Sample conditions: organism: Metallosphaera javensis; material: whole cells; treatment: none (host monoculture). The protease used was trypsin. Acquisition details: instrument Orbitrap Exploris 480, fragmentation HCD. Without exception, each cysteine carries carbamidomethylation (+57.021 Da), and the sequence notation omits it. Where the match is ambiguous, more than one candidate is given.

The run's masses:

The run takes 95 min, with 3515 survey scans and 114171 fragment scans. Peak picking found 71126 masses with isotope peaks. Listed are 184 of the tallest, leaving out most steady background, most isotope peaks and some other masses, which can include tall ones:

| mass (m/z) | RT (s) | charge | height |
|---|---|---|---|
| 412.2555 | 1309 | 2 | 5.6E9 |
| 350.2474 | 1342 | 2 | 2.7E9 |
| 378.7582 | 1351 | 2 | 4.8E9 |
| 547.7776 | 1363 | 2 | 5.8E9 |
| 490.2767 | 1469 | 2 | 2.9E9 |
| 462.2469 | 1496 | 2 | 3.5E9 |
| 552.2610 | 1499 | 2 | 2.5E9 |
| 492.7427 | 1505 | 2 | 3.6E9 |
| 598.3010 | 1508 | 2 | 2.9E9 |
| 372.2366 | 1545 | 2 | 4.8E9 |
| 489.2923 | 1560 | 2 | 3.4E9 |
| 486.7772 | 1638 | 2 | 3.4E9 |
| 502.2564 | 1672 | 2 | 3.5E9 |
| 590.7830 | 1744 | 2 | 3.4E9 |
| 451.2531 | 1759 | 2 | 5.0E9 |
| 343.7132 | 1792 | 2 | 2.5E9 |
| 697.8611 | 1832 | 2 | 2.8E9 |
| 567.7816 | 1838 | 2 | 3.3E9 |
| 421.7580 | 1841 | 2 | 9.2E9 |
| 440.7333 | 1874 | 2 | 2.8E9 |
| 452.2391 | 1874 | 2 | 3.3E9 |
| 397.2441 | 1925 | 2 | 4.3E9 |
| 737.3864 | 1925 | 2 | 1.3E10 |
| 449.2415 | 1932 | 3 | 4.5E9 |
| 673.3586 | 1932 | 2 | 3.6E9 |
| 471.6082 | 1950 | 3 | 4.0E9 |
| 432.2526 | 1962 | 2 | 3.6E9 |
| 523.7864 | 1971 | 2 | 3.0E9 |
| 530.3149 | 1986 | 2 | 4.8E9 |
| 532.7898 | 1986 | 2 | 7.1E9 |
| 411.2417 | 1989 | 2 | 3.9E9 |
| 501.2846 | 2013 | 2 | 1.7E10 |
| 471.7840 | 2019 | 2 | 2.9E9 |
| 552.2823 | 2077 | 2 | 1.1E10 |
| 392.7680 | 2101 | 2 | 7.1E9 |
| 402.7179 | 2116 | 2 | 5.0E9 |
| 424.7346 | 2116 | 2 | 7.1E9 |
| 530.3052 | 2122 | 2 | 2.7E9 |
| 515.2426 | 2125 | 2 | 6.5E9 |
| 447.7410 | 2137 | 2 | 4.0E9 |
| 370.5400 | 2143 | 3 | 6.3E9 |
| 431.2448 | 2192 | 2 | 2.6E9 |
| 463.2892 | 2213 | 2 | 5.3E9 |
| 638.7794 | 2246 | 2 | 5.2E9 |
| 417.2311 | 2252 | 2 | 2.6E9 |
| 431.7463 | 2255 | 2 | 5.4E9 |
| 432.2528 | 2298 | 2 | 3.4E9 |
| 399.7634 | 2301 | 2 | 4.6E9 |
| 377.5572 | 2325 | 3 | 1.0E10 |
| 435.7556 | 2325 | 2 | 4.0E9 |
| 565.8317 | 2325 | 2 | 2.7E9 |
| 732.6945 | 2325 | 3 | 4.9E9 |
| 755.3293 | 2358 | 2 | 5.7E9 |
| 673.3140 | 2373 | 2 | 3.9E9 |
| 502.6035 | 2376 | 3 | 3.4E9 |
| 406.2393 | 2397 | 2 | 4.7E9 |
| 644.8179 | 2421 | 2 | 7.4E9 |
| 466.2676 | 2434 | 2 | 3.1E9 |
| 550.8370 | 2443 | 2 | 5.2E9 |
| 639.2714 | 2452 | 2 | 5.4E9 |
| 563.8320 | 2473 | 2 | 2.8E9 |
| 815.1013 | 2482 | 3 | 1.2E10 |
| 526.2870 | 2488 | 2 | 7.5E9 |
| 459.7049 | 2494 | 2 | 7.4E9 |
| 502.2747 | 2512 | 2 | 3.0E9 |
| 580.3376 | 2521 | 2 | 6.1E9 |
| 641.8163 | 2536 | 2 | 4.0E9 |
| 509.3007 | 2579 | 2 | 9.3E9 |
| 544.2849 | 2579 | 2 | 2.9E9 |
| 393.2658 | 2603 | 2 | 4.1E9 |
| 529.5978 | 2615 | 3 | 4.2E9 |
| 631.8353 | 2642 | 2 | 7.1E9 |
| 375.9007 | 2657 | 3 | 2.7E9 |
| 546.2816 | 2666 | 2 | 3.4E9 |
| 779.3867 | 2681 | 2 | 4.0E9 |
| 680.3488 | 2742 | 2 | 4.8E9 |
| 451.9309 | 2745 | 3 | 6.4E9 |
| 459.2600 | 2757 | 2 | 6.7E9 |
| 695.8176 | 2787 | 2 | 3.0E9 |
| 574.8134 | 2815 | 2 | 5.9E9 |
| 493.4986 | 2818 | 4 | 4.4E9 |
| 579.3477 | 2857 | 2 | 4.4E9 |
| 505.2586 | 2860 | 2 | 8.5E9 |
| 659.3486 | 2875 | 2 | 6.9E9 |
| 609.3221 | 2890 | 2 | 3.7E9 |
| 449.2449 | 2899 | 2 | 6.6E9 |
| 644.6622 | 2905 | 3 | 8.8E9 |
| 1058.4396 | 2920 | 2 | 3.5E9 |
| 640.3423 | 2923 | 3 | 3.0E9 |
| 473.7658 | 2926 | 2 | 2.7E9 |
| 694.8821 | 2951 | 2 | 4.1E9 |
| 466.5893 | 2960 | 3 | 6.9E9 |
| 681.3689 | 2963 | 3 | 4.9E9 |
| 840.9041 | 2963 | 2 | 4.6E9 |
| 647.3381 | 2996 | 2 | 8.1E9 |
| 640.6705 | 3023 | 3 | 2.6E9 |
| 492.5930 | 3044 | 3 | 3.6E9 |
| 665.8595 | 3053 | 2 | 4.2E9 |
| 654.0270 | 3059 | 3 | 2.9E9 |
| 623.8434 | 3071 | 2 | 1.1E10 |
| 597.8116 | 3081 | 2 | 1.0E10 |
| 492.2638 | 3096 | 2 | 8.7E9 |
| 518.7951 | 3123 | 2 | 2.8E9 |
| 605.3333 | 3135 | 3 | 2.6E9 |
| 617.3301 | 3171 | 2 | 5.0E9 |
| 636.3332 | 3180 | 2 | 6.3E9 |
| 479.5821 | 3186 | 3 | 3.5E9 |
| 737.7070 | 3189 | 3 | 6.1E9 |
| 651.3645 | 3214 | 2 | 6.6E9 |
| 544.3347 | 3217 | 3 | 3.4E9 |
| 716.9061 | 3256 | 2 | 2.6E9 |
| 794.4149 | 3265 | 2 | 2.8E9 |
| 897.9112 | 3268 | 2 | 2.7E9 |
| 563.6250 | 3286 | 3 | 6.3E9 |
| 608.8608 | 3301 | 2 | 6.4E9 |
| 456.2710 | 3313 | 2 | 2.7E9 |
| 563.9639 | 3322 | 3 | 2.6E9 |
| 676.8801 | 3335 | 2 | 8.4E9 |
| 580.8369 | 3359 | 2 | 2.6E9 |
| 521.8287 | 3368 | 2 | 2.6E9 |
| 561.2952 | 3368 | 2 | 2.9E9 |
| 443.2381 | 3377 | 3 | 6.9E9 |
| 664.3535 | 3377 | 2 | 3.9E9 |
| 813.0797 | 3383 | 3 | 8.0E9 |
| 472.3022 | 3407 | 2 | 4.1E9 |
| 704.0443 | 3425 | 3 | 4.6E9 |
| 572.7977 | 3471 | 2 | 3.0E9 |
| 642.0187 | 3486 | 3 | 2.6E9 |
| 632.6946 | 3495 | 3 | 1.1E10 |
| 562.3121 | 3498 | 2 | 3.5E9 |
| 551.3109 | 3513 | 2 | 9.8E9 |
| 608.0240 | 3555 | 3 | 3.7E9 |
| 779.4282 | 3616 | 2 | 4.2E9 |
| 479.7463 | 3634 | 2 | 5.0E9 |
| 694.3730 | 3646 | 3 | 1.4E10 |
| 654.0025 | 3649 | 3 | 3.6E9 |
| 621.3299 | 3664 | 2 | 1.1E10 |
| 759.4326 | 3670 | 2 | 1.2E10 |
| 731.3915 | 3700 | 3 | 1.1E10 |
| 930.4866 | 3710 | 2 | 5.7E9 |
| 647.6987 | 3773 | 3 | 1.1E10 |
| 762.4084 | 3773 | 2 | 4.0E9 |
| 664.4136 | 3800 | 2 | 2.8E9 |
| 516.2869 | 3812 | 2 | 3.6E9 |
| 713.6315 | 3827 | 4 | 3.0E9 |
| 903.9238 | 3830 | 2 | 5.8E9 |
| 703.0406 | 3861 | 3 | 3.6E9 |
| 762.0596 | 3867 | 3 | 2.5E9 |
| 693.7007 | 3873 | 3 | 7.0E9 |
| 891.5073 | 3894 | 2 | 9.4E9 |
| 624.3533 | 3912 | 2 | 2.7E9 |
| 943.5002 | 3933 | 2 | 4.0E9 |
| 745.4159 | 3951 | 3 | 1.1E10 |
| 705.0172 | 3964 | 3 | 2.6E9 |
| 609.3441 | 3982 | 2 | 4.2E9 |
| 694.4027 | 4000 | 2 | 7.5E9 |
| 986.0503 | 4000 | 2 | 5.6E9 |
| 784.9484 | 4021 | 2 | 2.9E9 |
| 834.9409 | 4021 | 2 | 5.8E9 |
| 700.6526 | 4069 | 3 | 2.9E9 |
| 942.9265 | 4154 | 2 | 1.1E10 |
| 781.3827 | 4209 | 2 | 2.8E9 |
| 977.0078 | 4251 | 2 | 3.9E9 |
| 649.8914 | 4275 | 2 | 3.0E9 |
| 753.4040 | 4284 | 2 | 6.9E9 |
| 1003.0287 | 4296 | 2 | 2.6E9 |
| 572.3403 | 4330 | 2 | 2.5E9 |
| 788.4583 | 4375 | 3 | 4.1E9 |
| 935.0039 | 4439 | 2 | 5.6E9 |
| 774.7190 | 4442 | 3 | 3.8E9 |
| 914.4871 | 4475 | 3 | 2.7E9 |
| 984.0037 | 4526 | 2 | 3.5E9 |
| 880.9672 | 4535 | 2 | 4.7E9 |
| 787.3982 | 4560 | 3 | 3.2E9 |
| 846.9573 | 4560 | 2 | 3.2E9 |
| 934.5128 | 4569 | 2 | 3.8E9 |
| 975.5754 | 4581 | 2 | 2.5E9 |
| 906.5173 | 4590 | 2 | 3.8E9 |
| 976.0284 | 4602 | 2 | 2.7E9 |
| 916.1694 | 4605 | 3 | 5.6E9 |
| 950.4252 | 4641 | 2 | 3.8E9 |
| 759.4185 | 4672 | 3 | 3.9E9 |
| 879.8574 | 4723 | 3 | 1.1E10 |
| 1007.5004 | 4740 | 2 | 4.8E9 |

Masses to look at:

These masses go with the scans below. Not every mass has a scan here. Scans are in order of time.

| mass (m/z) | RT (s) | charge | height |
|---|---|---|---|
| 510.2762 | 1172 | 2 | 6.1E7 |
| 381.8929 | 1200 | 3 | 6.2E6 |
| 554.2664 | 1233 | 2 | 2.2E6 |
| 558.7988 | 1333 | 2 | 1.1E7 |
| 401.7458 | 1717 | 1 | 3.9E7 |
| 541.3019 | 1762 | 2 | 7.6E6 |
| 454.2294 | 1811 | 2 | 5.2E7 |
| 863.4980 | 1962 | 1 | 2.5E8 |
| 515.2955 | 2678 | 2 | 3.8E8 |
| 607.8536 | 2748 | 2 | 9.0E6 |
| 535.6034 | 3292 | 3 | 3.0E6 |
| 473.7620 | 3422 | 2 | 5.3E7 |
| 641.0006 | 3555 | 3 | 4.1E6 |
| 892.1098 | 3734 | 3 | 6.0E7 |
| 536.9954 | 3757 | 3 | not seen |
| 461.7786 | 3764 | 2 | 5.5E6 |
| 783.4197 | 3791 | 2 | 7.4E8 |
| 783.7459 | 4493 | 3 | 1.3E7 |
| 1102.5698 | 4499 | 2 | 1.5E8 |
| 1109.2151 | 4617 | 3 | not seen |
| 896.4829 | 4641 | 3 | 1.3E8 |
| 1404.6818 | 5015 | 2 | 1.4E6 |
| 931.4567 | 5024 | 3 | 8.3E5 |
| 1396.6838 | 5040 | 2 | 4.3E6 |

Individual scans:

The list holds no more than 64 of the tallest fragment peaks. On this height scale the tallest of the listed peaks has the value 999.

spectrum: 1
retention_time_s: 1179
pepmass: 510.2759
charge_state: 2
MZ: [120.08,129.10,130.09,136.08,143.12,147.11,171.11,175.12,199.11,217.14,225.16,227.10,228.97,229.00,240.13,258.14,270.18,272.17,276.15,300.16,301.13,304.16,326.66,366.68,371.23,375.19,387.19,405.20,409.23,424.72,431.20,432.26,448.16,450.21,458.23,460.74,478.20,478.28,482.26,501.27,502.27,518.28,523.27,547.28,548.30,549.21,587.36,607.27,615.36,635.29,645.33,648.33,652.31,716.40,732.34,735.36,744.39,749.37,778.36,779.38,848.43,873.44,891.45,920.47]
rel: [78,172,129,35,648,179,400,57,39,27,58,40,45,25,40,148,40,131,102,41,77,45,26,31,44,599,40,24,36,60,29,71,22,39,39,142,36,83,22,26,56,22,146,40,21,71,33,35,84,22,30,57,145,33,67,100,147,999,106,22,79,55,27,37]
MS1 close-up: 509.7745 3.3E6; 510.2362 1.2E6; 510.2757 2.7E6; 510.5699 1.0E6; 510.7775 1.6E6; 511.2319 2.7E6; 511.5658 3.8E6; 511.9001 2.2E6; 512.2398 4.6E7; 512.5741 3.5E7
Possible peptides:
* KLEMLEEK (0.98)
Fragment annotation:
147.11  y1
129.10  y1-H2O
258.14  y2-H2O
744.39  b6
130.09  y1-NH3
778.36  y6
276.15  y2
615.36  b5
225.16  b2-NH3
502.27  b4
873.44  b7
371.23  b3
387.19  y3-H2O
587.36  a5
716.40  a6
891.45  y7
501.27  precursor-H2O(2+)
405.20  y3
518.28  y4
Another precursor seems to contribute: GIVPENHPR [z=2] - b2 171.11, y1 175.12, b3 270.18, y2 272.17, y3 409.23, y4 523.27, y5 652.31, y6 749.37, y7 848.43

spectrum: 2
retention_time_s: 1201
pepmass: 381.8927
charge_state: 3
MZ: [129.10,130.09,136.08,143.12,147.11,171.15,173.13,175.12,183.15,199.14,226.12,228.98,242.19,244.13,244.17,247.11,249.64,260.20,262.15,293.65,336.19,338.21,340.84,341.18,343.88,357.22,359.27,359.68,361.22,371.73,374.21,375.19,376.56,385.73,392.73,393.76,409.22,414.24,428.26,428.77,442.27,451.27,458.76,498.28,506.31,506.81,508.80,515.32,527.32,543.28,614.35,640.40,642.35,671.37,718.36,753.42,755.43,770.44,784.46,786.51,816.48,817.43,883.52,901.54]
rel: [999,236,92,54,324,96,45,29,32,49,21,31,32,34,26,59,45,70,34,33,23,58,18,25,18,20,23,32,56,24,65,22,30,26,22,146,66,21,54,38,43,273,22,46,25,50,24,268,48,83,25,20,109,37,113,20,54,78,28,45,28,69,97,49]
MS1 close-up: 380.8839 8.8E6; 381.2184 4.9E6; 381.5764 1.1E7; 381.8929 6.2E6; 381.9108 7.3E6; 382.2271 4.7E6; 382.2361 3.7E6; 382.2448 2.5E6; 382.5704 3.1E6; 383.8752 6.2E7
Possible peptides:
* KVVVGYHVSR (0.90)
Fragment annotation:
718.36  y6
136.08  immonium Y
817.43  y7
409.22  y7(2+)
361.22  y3
498.28  y4
249.64  y4(2+)
262.15  y2
359.68  y6(2+)
175.12  y1
458.76  y8(2+)

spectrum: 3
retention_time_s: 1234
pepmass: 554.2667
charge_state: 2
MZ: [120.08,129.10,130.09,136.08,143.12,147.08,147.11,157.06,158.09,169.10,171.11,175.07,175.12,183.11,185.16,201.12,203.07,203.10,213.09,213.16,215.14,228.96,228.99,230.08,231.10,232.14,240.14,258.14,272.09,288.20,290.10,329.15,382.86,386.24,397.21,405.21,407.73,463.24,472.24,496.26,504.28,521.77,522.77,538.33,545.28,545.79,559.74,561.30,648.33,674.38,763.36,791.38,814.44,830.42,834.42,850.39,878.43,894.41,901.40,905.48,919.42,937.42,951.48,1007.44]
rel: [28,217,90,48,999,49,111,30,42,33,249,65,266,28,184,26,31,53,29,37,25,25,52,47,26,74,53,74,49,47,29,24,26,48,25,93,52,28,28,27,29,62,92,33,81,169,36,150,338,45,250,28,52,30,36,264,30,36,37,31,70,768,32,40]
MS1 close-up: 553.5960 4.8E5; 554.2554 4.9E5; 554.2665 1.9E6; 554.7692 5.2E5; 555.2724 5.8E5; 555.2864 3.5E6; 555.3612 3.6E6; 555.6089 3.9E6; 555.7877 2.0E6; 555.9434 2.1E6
Possible peptides:
* GISSDSGVTER (0.99)
Fragment annotation:
143.12  a2
937.42  y9
648.33  y6
175.12  y1
850.39  y8
763.36  y7
171.11  b2
561.30  y5
405.21  y3
258.14  b3
919.42  y9-H2O
175.07  internal SS
240.14  b3-H2O
203.10  internal TE-CO
147.08  internal SS-CO
272.09  internal SSD-H2O
158.09  y1-NH3
203.07  internal SD
157.06  internal SS-H2O
213.09  internal TE-H2O
504.28  y4
290.10  internal SSD
183.11  internal IS-H2O
201.12  internal IS
231.10  internal TE

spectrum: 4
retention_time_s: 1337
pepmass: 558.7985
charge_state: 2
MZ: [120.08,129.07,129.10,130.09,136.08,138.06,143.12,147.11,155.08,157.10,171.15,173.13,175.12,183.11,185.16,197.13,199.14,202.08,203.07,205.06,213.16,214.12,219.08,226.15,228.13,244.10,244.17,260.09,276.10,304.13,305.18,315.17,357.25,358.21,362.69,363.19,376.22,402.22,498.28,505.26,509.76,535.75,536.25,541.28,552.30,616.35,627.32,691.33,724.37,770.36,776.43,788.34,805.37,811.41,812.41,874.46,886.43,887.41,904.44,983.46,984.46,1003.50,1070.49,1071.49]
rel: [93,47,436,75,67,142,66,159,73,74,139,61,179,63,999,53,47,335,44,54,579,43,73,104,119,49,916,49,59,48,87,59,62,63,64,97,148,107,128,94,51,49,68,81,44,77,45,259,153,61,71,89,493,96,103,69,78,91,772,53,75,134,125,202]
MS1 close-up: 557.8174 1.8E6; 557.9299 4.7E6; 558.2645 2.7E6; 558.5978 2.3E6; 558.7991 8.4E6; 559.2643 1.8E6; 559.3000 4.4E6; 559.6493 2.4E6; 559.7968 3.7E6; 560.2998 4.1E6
Possible peptides:
* IVVNGEEAGTK (0.99)
Fragment annotation:
185.16  a2
904.44  y9
213.16  b2
805.37  y8
129.10  y1-H2O
691.33  y7
147.11  y1
376.22  y4
171.15  internal VV-CO
1003.50  y10
812.41  b8
505.26  y5
887.41  y9-NH3
788.34  y8-NH3
305.18  y3
886.43  y9-H2O
130.09  y1-NH3
358.21  y4-H2O
199.14  internal VV
129.07  internal AG
214.12  internal VN

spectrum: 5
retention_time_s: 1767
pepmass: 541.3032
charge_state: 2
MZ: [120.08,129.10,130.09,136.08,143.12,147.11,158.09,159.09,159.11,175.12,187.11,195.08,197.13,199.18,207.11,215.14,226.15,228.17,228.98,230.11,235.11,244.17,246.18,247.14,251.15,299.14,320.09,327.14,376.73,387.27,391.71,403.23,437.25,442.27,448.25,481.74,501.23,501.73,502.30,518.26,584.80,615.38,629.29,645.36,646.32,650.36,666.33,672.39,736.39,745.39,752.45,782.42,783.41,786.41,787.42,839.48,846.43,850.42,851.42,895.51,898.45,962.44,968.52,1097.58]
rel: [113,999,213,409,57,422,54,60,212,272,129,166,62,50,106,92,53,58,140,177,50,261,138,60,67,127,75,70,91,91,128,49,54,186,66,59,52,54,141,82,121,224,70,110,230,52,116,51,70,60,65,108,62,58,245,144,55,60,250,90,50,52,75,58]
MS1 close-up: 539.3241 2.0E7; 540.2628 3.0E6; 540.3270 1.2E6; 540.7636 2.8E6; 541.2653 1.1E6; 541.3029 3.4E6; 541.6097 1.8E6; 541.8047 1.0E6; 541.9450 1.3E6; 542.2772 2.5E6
Possible peptides:
* SVLHVNSTPK (0.99)
Fragment annotation:
129.10  y1-H2O
147.11  y1
244.17  y2
130.09  y1-NH3
159.11  a2
187.11  b2
391.71  y7(2+)
645.36  y6
782.42  y7
895.51  y8
448.25  y8(2+)
437.25  b4
226.15  y2-H2O
650.36  b6

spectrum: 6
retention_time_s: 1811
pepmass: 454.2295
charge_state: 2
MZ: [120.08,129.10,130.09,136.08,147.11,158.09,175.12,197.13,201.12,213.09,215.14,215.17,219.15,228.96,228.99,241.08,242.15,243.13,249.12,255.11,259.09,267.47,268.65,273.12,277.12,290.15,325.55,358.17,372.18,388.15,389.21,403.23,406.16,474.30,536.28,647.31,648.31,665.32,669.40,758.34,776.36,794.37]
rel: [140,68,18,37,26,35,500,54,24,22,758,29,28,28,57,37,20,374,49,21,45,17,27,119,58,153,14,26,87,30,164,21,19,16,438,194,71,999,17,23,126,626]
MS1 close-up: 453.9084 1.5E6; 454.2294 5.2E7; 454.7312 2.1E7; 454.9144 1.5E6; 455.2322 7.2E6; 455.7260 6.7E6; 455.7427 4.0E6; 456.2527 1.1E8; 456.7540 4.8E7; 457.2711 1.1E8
Possible peptides:
* LEEFVDR (0.99)
Fragment annotation:
665.32  y5
215.14  a2
794.37  y6
175.12  y1
536.28  y4
243.13  b2
647.31  y5-H2O
389.21  y3
290.15  y2
120.08  immonium F
776.36  y6-H2O
273.12  y2-NH3
277.12  internal EF
249.12  internal EF-CO
259.09  internal EE
241.08  internal EE-H2O
158.09  y1-NH3
388.15  internal EEF-H2O
268.65  y4(2+)
406.16  internal EEF

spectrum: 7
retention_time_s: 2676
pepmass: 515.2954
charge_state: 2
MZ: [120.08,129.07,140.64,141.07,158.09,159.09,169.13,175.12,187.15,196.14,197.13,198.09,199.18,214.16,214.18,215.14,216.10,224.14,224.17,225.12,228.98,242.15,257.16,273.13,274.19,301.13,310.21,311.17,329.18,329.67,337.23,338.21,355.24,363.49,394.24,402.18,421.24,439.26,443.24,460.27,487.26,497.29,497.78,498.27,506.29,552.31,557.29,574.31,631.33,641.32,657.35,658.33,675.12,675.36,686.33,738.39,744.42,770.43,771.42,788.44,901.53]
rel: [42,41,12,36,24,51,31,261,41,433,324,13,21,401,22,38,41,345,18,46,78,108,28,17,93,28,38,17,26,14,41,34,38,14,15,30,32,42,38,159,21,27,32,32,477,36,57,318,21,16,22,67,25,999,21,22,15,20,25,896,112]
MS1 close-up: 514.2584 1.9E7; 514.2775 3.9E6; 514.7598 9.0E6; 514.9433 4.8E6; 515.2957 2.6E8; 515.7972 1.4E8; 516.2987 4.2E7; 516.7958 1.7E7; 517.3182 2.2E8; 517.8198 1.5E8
Possible peptides:
* QLITNWVR (0.99)
Fragment annotation:
675.36  y5
788.44  y6
506.29  precursor-H2O(2+)
214.16  a2
224.14  b2-H2O
197.13  internal IT-H2O
574.31  y4
175.12  y1
460.27  y3
901.53  y7
242.15  b2
274.19  y2
658.33  y5-NH3
557.29  y4-NH3
159.09  immonium W
225.12  b2-NH3
439.26  b4-NH3
337.23  b3-H2O
187.15  internal IT-CO
216.10  internal TN
443.24  y3-NH3
215.14  internal IT
355.24  b3
552.31  b5-H2O
338.21  b3-NH3
402.18  internal TNW
257.16  y2-NH3
301.13  internal NW
329.18  internal ITN
771.42  y6-NH3
158.09  y1-NH3
738.39  b6-H2O
657.35  y5-H2O
770.43  y6-H2O
311.17  internal ITN-H2O
273.13  internal NW-CO
329.67  y5-NH3(2+)

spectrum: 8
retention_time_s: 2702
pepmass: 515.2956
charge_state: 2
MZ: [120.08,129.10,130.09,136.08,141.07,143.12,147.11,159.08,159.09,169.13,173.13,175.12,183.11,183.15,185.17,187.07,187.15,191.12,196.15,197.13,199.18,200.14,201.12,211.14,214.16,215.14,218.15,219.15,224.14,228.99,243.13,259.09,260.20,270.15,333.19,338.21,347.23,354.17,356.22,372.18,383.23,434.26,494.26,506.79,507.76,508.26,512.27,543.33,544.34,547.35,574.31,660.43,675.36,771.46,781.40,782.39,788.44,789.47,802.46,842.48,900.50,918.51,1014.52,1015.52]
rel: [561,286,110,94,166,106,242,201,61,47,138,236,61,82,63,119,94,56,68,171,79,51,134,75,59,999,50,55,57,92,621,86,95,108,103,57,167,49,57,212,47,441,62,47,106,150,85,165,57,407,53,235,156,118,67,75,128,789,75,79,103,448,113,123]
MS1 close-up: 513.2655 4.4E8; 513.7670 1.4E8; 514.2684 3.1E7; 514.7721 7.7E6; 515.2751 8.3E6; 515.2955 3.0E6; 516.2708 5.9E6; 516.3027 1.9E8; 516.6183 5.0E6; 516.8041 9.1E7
Same precursor as scan 7 and at about the same time. Shared peaks include that scan's y1, y4, y5 and y6.
Possible peptides:
* QLITNWVR (0.90)
Fragment annotation:
175.12  y1
675.36  y5
788.44  y6
159.09  immonium W
214.16  a2
224.14  b2-H2O
338.21  b3-NH3
574.31  y4
506.79  precursor-NH3(2+)

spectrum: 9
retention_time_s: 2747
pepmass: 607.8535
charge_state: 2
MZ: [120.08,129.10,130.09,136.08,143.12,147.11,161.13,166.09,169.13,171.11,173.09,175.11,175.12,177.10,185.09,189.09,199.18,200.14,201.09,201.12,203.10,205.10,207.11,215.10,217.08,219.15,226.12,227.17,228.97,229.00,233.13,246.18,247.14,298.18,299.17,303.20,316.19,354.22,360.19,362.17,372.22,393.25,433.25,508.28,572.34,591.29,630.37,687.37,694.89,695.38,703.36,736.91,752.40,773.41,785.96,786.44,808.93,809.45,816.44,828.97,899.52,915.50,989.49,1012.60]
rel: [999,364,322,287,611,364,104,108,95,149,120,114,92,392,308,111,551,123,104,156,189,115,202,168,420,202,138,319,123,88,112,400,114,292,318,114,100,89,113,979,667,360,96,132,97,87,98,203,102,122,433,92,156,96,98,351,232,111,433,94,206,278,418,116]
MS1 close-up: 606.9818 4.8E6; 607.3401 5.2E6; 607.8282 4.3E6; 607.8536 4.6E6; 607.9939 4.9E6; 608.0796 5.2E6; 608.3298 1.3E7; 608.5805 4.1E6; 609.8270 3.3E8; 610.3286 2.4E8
Possible peptides:
* TTLLVDSLPQK (0.99)
Fragment annotation:
372.22  y3
129.10  y1-H2O
147.11  y1
786.44  y7
130.09  y1-NH3
185.09  b2-H2O
298.18  b3-H2O
899.52  y8
687.37  y6
203.10  b2
1012.60  y9
175.11  a2
316.19  b3
572.34  y5

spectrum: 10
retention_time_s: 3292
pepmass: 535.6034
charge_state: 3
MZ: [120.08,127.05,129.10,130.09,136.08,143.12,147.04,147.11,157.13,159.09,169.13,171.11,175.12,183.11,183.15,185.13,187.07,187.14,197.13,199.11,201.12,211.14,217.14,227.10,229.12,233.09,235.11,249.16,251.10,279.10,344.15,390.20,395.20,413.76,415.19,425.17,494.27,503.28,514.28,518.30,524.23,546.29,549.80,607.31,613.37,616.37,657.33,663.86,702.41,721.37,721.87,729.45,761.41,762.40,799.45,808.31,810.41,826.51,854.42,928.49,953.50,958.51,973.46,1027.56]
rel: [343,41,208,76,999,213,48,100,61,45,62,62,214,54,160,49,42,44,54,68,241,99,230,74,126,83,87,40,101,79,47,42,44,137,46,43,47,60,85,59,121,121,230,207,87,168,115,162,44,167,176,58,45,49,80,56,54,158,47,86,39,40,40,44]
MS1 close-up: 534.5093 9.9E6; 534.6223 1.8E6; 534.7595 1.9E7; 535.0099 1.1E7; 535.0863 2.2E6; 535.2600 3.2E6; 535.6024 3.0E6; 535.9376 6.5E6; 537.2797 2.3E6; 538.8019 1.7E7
Possible peptides: no peptide assigned

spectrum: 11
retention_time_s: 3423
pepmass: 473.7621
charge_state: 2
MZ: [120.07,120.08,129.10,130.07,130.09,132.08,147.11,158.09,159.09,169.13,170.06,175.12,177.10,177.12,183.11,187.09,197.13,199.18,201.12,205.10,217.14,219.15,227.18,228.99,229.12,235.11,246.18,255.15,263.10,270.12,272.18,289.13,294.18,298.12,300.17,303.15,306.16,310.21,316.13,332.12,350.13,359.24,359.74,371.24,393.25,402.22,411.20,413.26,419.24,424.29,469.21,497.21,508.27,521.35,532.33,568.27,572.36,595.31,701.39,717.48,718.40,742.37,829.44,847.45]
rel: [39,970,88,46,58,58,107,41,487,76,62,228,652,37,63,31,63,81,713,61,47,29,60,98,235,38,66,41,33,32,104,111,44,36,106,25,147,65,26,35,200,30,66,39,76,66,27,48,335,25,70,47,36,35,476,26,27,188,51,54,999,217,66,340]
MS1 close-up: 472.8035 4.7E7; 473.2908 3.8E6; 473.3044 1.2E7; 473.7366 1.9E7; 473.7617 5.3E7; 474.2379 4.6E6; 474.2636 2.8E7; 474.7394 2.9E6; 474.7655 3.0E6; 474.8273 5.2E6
Possible peptides:
* VEWLLMR (0.99)
Fragment annotation:
718.40  y5
201.12  a2
159.09  immonium W
532.33  y4
847.45  y6
419.24  y3
229.12  b2
175.12  y1
306.16  y2
289.13  y2-NH3
300.17  internal WL
272.18  internal WL-CO
199.18  internal LL-CO
829.44  y6-H2O
402.22  y3-NH3
227.18  internal LL
413.26  internal WLL
158.09  y1-NH3
298.12  internal EW-H2O
316.13  internal EW

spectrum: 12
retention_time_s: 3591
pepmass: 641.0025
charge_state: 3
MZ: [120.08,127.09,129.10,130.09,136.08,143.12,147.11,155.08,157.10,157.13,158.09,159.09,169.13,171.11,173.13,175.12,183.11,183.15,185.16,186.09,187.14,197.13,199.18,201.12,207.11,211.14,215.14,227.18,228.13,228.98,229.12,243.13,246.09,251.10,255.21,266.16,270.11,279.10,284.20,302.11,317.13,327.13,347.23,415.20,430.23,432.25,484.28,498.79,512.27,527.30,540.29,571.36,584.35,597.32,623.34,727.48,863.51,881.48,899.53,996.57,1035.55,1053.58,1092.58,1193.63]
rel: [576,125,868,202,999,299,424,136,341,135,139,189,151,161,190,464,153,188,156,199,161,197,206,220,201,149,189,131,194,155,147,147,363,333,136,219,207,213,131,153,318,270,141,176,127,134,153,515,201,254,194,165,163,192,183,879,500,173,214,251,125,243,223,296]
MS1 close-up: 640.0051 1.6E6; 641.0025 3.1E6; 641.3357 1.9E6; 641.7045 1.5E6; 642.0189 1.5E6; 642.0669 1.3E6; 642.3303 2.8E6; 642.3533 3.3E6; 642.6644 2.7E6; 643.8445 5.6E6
Possible peptides:
* MNALGAGITGGDPLLHLDR (0.90)
Fragment annotation:
863.51  y7
175.12  y1
246.09  b2
317.13  b3
1193.63  y11
1092.58  y10
540.29  y4
597.32  y11(2+)
158.09  y1-NH3
432.25  y7(2+)
1035.55  y9

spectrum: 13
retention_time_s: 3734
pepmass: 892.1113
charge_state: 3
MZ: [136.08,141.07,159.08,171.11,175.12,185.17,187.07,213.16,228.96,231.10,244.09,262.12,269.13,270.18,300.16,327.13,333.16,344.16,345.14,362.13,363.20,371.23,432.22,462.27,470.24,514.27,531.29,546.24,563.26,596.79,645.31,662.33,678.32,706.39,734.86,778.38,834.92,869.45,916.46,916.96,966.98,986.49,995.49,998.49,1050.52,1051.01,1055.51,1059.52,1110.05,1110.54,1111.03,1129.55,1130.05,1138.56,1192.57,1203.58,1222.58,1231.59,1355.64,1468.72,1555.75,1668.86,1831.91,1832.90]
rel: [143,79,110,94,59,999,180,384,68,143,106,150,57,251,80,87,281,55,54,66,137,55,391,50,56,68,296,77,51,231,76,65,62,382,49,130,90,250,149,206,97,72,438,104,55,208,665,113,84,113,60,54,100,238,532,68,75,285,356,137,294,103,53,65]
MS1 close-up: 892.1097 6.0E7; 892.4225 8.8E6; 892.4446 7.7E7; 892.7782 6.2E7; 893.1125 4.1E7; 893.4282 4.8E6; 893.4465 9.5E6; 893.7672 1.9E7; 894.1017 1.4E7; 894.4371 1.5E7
Possible peptides:
* VLGEGTQGTYLSLYHGEYPFVTSR (0.99)
Fragment annotation:
185.17  a2
1055.51  y9
1192.57  y10
995.49  y17(2+)
213.16  b2
706.39  y6
1355.64  y11
1555.75  y13
1231.59  y22(2+)
270.18  b3
869.45  y7
1138.56  y20(2+)
596.79  y10(2+)
1051.01  y18-NH3(2+)
916.96  y15(2+)+i
187.07  internal GE
916.46  y15(2+)
136.08  immonium Y
1468.72  y12
363.20  y3
778.38  y13(2+)
1059.52  y18(2+)
159.08  internal GT
244.09  internal GEG
998.49  y8
1130.05  y20-H2O(2+)+i
966.98  y16(2+)
171.11  internal LG
834.92  y14(2+)
300.16  internal LGE
141.07  internal GT-H2O
1222.58  y22-H2O(2+)
986.49  y17-H2O(2+)
678.32  y11(2+)
175.12  y1
344.16  internal GTQG
1050.52  y18-H2O(2+)
1129.55  y20-H2O(2+)
345.14  internal GEGT
1831.91  y15
462.27  y4
734.86  y12(2+)

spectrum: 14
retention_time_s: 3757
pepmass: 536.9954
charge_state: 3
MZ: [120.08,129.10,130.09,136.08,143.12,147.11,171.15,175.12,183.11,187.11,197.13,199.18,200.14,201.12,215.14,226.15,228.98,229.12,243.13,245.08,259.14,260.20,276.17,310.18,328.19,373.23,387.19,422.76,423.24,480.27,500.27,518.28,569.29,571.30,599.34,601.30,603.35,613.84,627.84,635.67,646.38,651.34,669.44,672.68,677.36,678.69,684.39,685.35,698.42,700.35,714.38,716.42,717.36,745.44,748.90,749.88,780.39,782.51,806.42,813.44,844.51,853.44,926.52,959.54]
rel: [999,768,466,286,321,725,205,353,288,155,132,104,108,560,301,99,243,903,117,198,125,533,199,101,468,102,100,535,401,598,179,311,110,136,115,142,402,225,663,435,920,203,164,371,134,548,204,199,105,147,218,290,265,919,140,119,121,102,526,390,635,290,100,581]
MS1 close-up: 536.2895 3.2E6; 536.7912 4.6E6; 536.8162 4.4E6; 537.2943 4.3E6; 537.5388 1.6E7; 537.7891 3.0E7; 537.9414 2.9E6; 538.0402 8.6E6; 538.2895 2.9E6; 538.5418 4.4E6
Possible peptides:
* AAAK[Methyl]LLSIILYQYK (0.35)
Fragment annotation:
129.10  y1-H2O
147.11  y1
130.09  y1-NH3
136.08  immonium Y
714.38  y5
669.44  b7
601.30  y4
698.42  y11(2+)
782.51  b8
310.18  y2
226.15  b5-H2O(2+)

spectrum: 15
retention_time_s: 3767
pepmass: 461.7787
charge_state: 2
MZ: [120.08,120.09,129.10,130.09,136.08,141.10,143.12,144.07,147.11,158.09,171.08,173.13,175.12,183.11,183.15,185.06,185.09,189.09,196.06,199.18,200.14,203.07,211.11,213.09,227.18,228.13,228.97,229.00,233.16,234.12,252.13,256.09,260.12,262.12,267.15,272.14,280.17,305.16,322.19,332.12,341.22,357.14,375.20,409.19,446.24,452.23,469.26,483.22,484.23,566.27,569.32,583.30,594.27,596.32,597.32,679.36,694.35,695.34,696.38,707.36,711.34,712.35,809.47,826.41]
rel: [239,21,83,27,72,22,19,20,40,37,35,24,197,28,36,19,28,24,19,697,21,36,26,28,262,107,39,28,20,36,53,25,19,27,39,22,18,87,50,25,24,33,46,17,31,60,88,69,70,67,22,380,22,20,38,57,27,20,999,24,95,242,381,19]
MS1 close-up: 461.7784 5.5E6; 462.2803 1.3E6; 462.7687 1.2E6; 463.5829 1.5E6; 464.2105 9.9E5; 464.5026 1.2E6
Possible peptides:
* ILLNFFR (0.95)
Fragment annotation:
696.38  y5
199.18  a2
809.47  y6
583.30  y4
227.18  b2
120.08  immonium F
175.12  y1
228.13  internal LN
469.26  y3
305.16  y2-NH3
566.27  y4-NH3
452.23  y3-NH3
679.36  y5-NH3
322.19  y2
375.20  internal LNF
158.09  y1-NH3
234.12  internal NF-CO
262.12  internal NF
341.22  internal LLN
200.14  internal LN-CO
409.19  internal NFF

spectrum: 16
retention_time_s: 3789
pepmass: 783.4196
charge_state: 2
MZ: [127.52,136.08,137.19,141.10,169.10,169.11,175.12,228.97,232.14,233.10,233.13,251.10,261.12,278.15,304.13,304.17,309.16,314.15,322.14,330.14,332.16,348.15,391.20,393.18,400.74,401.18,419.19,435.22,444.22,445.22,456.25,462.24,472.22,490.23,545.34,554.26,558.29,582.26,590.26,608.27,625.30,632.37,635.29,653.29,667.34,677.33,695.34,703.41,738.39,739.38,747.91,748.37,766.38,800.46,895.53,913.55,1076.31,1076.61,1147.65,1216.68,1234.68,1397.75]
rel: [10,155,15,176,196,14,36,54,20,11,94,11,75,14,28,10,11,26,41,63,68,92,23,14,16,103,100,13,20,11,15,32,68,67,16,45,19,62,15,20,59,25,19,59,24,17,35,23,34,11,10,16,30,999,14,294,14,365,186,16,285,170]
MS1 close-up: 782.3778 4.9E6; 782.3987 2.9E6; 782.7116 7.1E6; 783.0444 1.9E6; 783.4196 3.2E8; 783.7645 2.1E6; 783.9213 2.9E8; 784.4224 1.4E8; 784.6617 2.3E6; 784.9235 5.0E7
Possible peptides:
* APYSAYLPASSLLGR (0.99)
Fragment annotation:
800.46  y8
1076.61  y10
913.55  y9
1234.68  y12
169.10  b2
1147.65  y11
141.10  a2
1397.75  y13
136.08  immonium Y
401.18  b4-H2O
419.19  b4
233.13  internal PY-CO
348.15  internal PYS
261.12  internal PY
472.22  b5-H2O
332.16  b3
490.23  b5
330.14  internal PYS-H2O
582.26  internal PYSAY
625.30  a6
653.29  b6
322.14  internal YSA
175.12  y1
695.34  internal PYSAYL
462.24  a5
766.38  b7
304.13  internal YSA-H2O
314.15  b3-H2O
632.37  y6
703.41  y7
391.20  a4
232.14  y2
635.29  b6-H2O
1216.68  y12-H2O
545.34  y5
400.74  y8(2+)
748.37  b7-H2O
456.25  internal PASSL
895.53  y9-H2O
435.22  internal SAYL
251.10  internal YS
739.38  y14-NH3(2+)
304.17  a3
747.91  y14(2+)

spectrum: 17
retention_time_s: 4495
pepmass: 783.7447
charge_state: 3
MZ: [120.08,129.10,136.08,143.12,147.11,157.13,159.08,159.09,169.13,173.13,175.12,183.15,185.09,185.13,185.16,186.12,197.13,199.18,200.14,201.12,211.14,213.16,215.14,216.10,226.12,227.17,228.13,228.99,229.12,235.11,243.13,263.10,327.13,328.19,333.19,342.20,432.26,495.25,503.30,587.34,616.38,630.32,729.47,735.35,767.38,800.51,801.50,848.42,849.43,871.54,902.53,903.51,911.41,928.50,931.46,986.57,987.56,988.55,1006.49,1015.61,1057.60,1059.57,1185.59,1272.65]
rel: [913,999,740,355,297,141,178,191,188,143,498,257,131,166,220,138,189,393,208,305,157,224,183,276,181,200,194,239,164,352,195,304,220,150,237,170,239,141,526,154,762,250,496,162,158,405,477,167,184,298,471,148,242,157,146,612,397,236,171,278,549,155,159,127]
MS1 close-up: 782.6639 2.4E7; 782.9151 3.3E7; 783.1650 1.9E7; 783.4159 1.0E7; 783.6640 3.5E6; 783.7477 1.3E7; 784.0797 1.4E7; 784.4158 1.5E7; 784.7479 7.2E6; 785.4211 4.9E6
Possible peptides:
* DFVKNMITGASQADAAILAVSAR (0.99)
Fragment annotation:
120.08  immonium F
616.38  y6
986.57  y10
1057.60  y11
503.30  y5
175.12  y1
729.47  y7
800.51  y8
235.11  a2
263.10  b2
871.54  y9
216.10  internal GAS
432.26  y4
333.19  y3
1006.49  b9
848.42  b7
735.35  b6
931.46  b8-H2O
495.25  b9-NH3(2+)

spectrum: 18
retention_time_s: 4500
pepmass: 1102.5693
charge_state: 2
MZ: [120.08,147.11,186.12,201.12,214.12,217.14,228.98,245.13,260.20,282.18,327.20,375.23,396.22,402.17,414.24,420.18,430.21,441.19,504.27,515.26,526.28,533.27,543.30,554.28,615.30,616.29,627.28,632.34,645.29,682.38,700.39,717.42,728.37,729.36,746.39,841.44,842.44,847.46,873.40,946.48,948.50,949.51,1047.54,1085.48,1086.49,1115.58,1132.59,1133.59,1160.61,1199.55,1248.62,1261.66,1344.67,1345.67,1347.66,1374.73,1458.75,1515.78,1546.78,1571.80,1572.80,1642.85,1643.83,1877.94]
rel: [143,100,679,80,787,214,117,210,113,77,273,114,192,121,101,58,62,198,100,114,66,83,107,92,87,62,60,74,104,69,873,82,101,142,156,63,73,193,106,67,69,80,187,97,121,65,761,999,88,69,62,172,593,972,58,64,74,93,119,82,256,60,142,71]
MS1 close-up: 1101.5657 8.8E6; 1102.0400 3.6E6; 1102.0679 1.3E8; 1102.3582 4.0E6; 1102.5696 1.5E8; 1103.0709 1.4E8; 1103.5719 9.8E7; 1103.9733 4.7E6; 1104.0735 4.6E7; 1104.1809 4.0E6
Possible peptides:
* NVISFAGGLPDPSTFPVEDIK picked at isotope +1 (0.99)
Fragment annotation:
1133.59  y10+i
1345.67  y12+i
700.39  y6
214.12  b2
1132.59  y10
186.12  a2
1344.67  y12
327.20  b3
1572.80  y15+i
847.46  y7
396.22  b4-H2O
746.39  b8
120.08  immonium F
729.36  b8-NH3
375.23  y3
260.20  y2
543.30  b5-H2O
645.29  internal PDPSTF
414.24  b4
728.37  b8-H2O
147.11  y1
504.27  y4
554.28  internal PVEDI
1571.80  y15
949.51  y8+i
201.12  internal IS
632.34  b6
842.44  b9-NH3
682.38  y6-H2O
948.50  y8
1642.85  y16

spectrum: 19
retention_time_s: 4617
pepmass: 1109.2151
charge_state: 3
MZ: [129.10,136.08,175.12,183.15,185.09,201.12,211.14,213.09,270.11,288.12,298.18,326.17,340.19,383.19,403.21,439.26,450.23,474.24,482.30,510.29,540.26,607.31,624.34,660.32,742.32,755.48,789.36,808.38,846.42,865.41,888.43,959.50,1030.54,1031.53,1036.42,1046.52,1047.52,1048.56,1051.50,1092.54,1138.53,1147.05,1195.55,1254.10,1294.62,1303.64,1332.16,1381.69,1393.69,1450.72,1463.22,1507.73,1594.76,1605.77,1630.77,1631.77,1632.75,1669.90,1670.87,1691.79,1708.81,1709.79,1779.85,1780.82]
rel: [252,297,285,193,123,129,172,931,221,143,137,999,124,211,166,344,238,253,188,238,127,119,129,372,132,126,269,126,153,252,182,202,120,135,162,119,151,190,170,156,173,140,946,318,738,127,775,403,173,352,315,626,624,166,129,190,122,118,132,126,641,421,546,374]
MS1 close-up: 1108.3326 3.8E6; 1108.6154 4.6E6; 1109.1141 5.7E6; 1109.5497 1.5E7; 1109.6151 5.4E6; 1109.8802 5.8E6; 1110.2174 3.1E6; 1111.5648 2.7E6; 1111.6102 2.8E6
Possible peptides:
* EASIYVGVTLAEYFRDQGYDVLTVADSTSR (0.90)
Fragment annotation:
1332.16  y24(2+)
1294.62  y23-H2O(2+)
1381.69  y25(2+)
1254.10  y22(2+)
1463.22  y26(2+)
136.08  immonium Y
175.12  y1
450.23  y4
270.11  b3-H2O
383.19  b4-H2O
1048.56  y10
1138.53  y20-NH3(2+)
288.12  b3
1147.05  y20(2+)
1031.53  y10-NH3
1303.64  y23(2+)
1030.54  y10-H2O

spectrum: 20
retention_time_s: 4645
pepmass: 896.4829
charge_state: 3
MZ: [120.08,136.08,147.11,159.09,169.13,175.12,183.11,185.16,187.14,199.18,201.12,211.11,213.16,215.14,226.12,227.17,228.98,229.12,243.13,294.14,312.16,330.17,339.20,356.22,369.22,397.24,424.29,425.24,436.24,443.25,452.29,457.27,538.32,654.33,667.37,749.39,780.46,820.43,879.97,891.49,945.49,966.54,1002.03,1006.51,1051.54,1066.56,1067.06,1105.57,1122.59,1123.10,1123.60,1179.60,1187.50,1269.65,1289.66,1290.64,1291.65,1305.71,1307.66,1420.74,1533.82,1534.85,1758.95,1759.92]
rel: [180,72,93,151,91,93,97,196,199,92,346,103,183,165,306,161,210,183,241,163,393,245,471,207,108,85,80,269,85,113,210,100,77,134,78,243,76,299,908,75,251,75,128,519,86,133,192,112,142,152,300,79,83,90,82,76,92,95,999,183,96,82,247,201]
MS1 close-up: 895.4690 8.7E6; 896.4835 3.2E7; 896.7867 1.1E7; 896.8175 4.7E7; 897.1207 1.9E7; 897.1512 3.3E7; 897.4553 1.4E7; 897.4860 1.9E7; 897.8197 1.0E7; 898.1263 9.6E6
Possible peptides: unassigned

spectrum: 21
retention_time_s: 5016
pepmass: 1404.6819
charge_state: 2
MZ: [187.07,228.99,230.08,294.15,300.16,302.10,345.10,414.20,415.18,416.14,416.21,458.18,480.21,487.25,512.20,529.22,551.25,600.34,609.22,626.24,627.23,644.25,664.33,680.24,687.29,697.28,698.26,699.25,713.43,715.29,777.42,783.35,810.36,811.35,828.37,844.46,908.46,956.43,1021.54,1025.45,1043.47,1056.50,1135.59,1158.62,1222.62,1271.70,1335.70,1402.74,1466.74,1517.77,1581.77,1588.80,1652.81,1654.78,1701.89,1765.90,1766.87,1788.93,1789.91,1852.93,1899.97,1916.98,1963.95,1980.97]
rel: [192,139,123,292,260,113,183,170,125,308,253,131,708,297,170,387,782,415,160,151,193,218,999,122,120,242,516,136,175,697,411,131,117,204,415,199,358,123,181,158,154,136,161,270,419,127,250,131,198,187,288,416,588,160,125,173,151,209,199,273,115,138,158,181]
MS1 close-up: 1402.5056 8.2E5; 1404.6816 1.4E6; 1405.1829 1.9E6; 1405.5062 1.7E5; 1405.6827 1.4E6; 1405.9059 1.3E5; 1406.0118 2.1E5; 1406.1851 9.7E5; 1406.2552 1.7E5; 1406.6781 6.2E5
Possible peptides:
* DALNDDAIQSIADMLSNLMIIAGEM[Oxidation]K (0.99)
Fragment annotation:
664.33  y6
551.25  y5
480.21  y4
715.29  b7
1652.81  y15
698.26  b7-NH3
1222.62  y11
1588.80  y15-CH4SO
828.37  b8
777.42  y7
529.22  b5
908.46  y8
416.14  internal NDDA
487.25  y5-CH4SO
294.15  y2
1581.77  y14
1852.93  y17
1158.62  y11-CH4SO
300.16  b3
416.21  y4-CH4SO
1335.70  y12
697.28  b7-H2O
644.25  b6
1788.93  y17-CH4SO
811.35  b8-NH3
844.46  y8-CH4SO
1466.74  y13
627.23  b6-NH3
187.07  b2
1517.77  y14-CH4SO
345.10  internal NDD
1021.54  y9
1980.97  y18
1765.90  y16
414.20  b4
512.20  b5-NH3
1135.59  y10
1963.95  y18-NH3
1025.45  b10-H2O
1043.47  b10
626.24  b6-H2O
1916.98  y18-CH4SO
1402.74  y13-CH4SO
1271.70  y12-CH4SO
415.18  internal DDAI
1701.89  y16-CH4SO
956.43  b9
230.08  internal ND
687.29  a7
810.36  b8-H2O
302.10  internal DDA

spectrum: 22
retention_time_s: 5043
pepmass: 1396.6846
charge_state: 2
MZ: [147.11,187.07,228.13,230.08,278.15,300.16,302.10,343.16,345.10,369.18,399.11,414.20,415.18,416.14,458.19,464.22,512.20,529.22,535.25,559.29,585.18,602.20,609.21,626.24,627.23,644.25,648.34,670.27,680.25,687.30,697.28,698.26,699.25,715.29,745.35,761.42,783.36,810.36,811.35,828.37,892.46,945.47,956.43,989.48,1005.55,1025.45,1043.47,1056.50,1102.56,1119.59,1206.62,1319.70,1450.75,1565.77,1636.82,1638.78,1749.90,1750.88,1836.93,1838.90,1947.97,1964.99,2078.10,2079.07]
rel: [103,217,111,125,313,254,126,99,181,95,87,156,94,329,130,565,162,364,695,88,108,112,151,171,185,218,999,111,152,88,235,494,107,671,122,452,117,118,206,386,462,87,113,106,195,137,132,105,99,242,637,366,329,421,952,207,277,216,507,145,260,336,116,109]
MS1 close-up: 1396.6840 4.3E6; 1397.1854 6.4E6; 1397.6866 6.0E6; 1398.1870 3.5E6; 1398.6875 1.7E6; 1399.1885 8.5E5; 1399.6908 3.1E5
Relative to scan 21, this peptide measures about 15.99 Da lighter. Shared peaks include that scan's b3, b4, b5, b6, b7, b8, b9 and b10. Moved by the same mass: scan 21's y2 to 278.15, y4 to 464.22, y5 to 535.25, y6 to 648.34, y7 to 761.42.
Possible peptides:
* DALNDDAIQSIADMLSNLMIIAGEMK (0.99)
Fragment annotation:
648.34  y6
1636.82  y15
535.25  y5
715.29  b7
1206.62  y11
464.22  y4
1836.93  y17
698.26  b7-NH3
892.46  y8
761.42  y7
1565.77  y14
828.37  b8
1319.70  y12
529.22  b5
1964.99  y18
416.14  internal NDDA
1450.75  y13
278.15  y2
1749.90  y16
1947.97  y18-NH3
300.16  b3
1119.59  y10
697.28  b7-H2O
644.25  b6
187.07  b2
811.35  b8-NH3
1005.55  y9
627.23  b6-NH3
345.10  internal NDD
626.24  b6-H2O
512.20  b5-NH3
414.20  b4
1025.45  b10-H2O
1043.47  b10
458.19  internal LNDD
302.10  internal DDA
230.08  internal ND
810.36  b8-H2O
956.43  b9
228.13  internal LN
147.11  y1
343.16  internal LND
1102.56  y10-NH3
415.18  internal DDAI
687.30  a7

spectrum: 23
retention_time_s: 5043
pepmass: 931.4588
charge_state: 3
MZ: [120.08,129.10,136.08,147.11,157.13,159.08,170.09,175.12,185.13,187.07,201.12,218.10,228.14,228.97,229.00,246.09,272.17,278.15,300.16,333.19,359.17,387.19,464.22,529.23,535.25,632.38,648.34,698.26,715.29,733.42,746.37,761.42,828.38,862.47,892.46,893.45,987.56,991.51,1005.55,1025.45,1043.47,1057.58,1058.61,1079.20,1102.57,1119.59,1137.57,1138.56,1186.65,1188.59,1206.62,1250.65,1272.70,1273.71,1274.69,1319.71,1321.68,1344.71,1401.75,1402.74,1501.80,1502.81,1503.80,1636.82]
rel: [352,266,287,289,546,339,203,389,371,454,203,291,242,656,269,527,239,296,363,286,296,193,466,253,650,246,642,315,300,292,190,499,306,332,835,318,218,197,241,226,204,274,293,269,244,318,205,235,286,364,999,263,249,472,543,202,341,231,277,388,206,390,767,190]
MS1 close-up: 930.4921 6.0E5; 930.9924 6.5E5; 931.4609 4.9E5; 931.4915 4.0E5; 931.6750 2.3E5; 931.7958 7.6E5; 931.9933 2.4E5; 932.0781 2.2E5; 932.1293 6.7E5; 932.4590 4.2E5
Same neutral mass as scan 22, in a different charge state and at about the same time. Shared peaks include that scan's y6, y7, y8, y9, y10, y11, y12 and y15.
Possible peptides:
* DALNDDAIQSIADMLSNLMIIAGEMK (0.99)
Fragment annotation:
1206.62  y11
892.46  y8
535.25  y5
648.34  y6
157.13  internal AL-CO
761.42  y7
464.22  y4
187.07  b2
185.13  internal AL
1188.59  y11-H2O
300.16  b3
159.08  a2
1119.59  y10
698.26  b7-NH3
828.38  b8
715.29  b7
278.15  y2
147.11  y1
129.10  y1-H2O
529.23  b5
1102.57  y10-NH3
228.14  internal LN
1005.55  y9
1138.56  b11-H2O
1025.45  b10-H2O
1043.47  b10
201.12  internal SI
1319.71  y12
387.19  internal SIAD
1636.82  y15
Another precursor seems to contribute: NMITGASQADAAILAVSAR [z=2] - y1 175.12, b2 246.09, y3 333.19, b3 359.17, y13 1272.70, y16 1501.80

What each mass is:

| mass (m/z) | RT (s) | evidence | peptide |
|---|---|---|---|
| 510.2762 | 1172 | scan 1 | KLEMLEEK |
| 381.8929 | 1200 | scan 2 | KVVVGYHVSR |
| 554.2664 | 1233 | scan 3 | GISSDSGVTER |
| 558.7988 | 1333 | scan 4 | IVVNGEEAGTK |
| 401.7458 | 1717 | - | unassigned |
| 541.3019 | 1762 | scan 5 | SVLHVNSTPK |
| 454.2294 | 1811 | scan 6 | LEEFVDR |
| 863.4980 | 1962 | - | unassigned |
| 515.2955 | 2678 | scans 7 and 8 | QLITNWVR |
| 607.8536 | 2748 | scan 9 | TTLLVDSLPQK |
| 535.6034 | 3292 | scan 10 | unassigned |
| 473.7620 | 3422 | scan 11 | VEWLLMR |
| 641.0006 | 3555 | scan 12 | MNALGAGITGGDPLLHLDR |
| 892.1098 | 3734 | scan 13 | VLGEGTQGTYLSLYHGEYPFVTSR |
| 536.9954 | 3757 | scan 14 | AAAK[Methyl]LLSIILYQYK (only a guess) |
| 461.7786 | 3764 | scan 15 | ILLNFFR |
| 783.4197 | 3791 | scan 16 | APYSAYLPASSLLGR |
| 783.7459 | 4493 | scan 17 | DFVKNMITGASQADAAILAVSAR |
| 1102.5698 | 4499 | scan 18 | NVISFAGGLPDPSTFPVEDIK picked at isotope +1 |
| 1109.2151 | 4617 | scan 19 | EASIYVGVTLAEYFRDQGYDVLTVADSTSR |
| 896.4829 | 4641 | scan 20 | unassigned |
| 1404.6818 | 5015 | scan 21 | DALNDDAIQSIADMLSNLMIIAGEM[Oxidation]K |
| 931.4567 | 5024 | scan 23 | DALNDDAIQSIADMLSNLMIIAGEMK |
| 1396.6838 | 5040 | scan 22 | DALNDDAIQSIADMLSNLMIIAGEMK |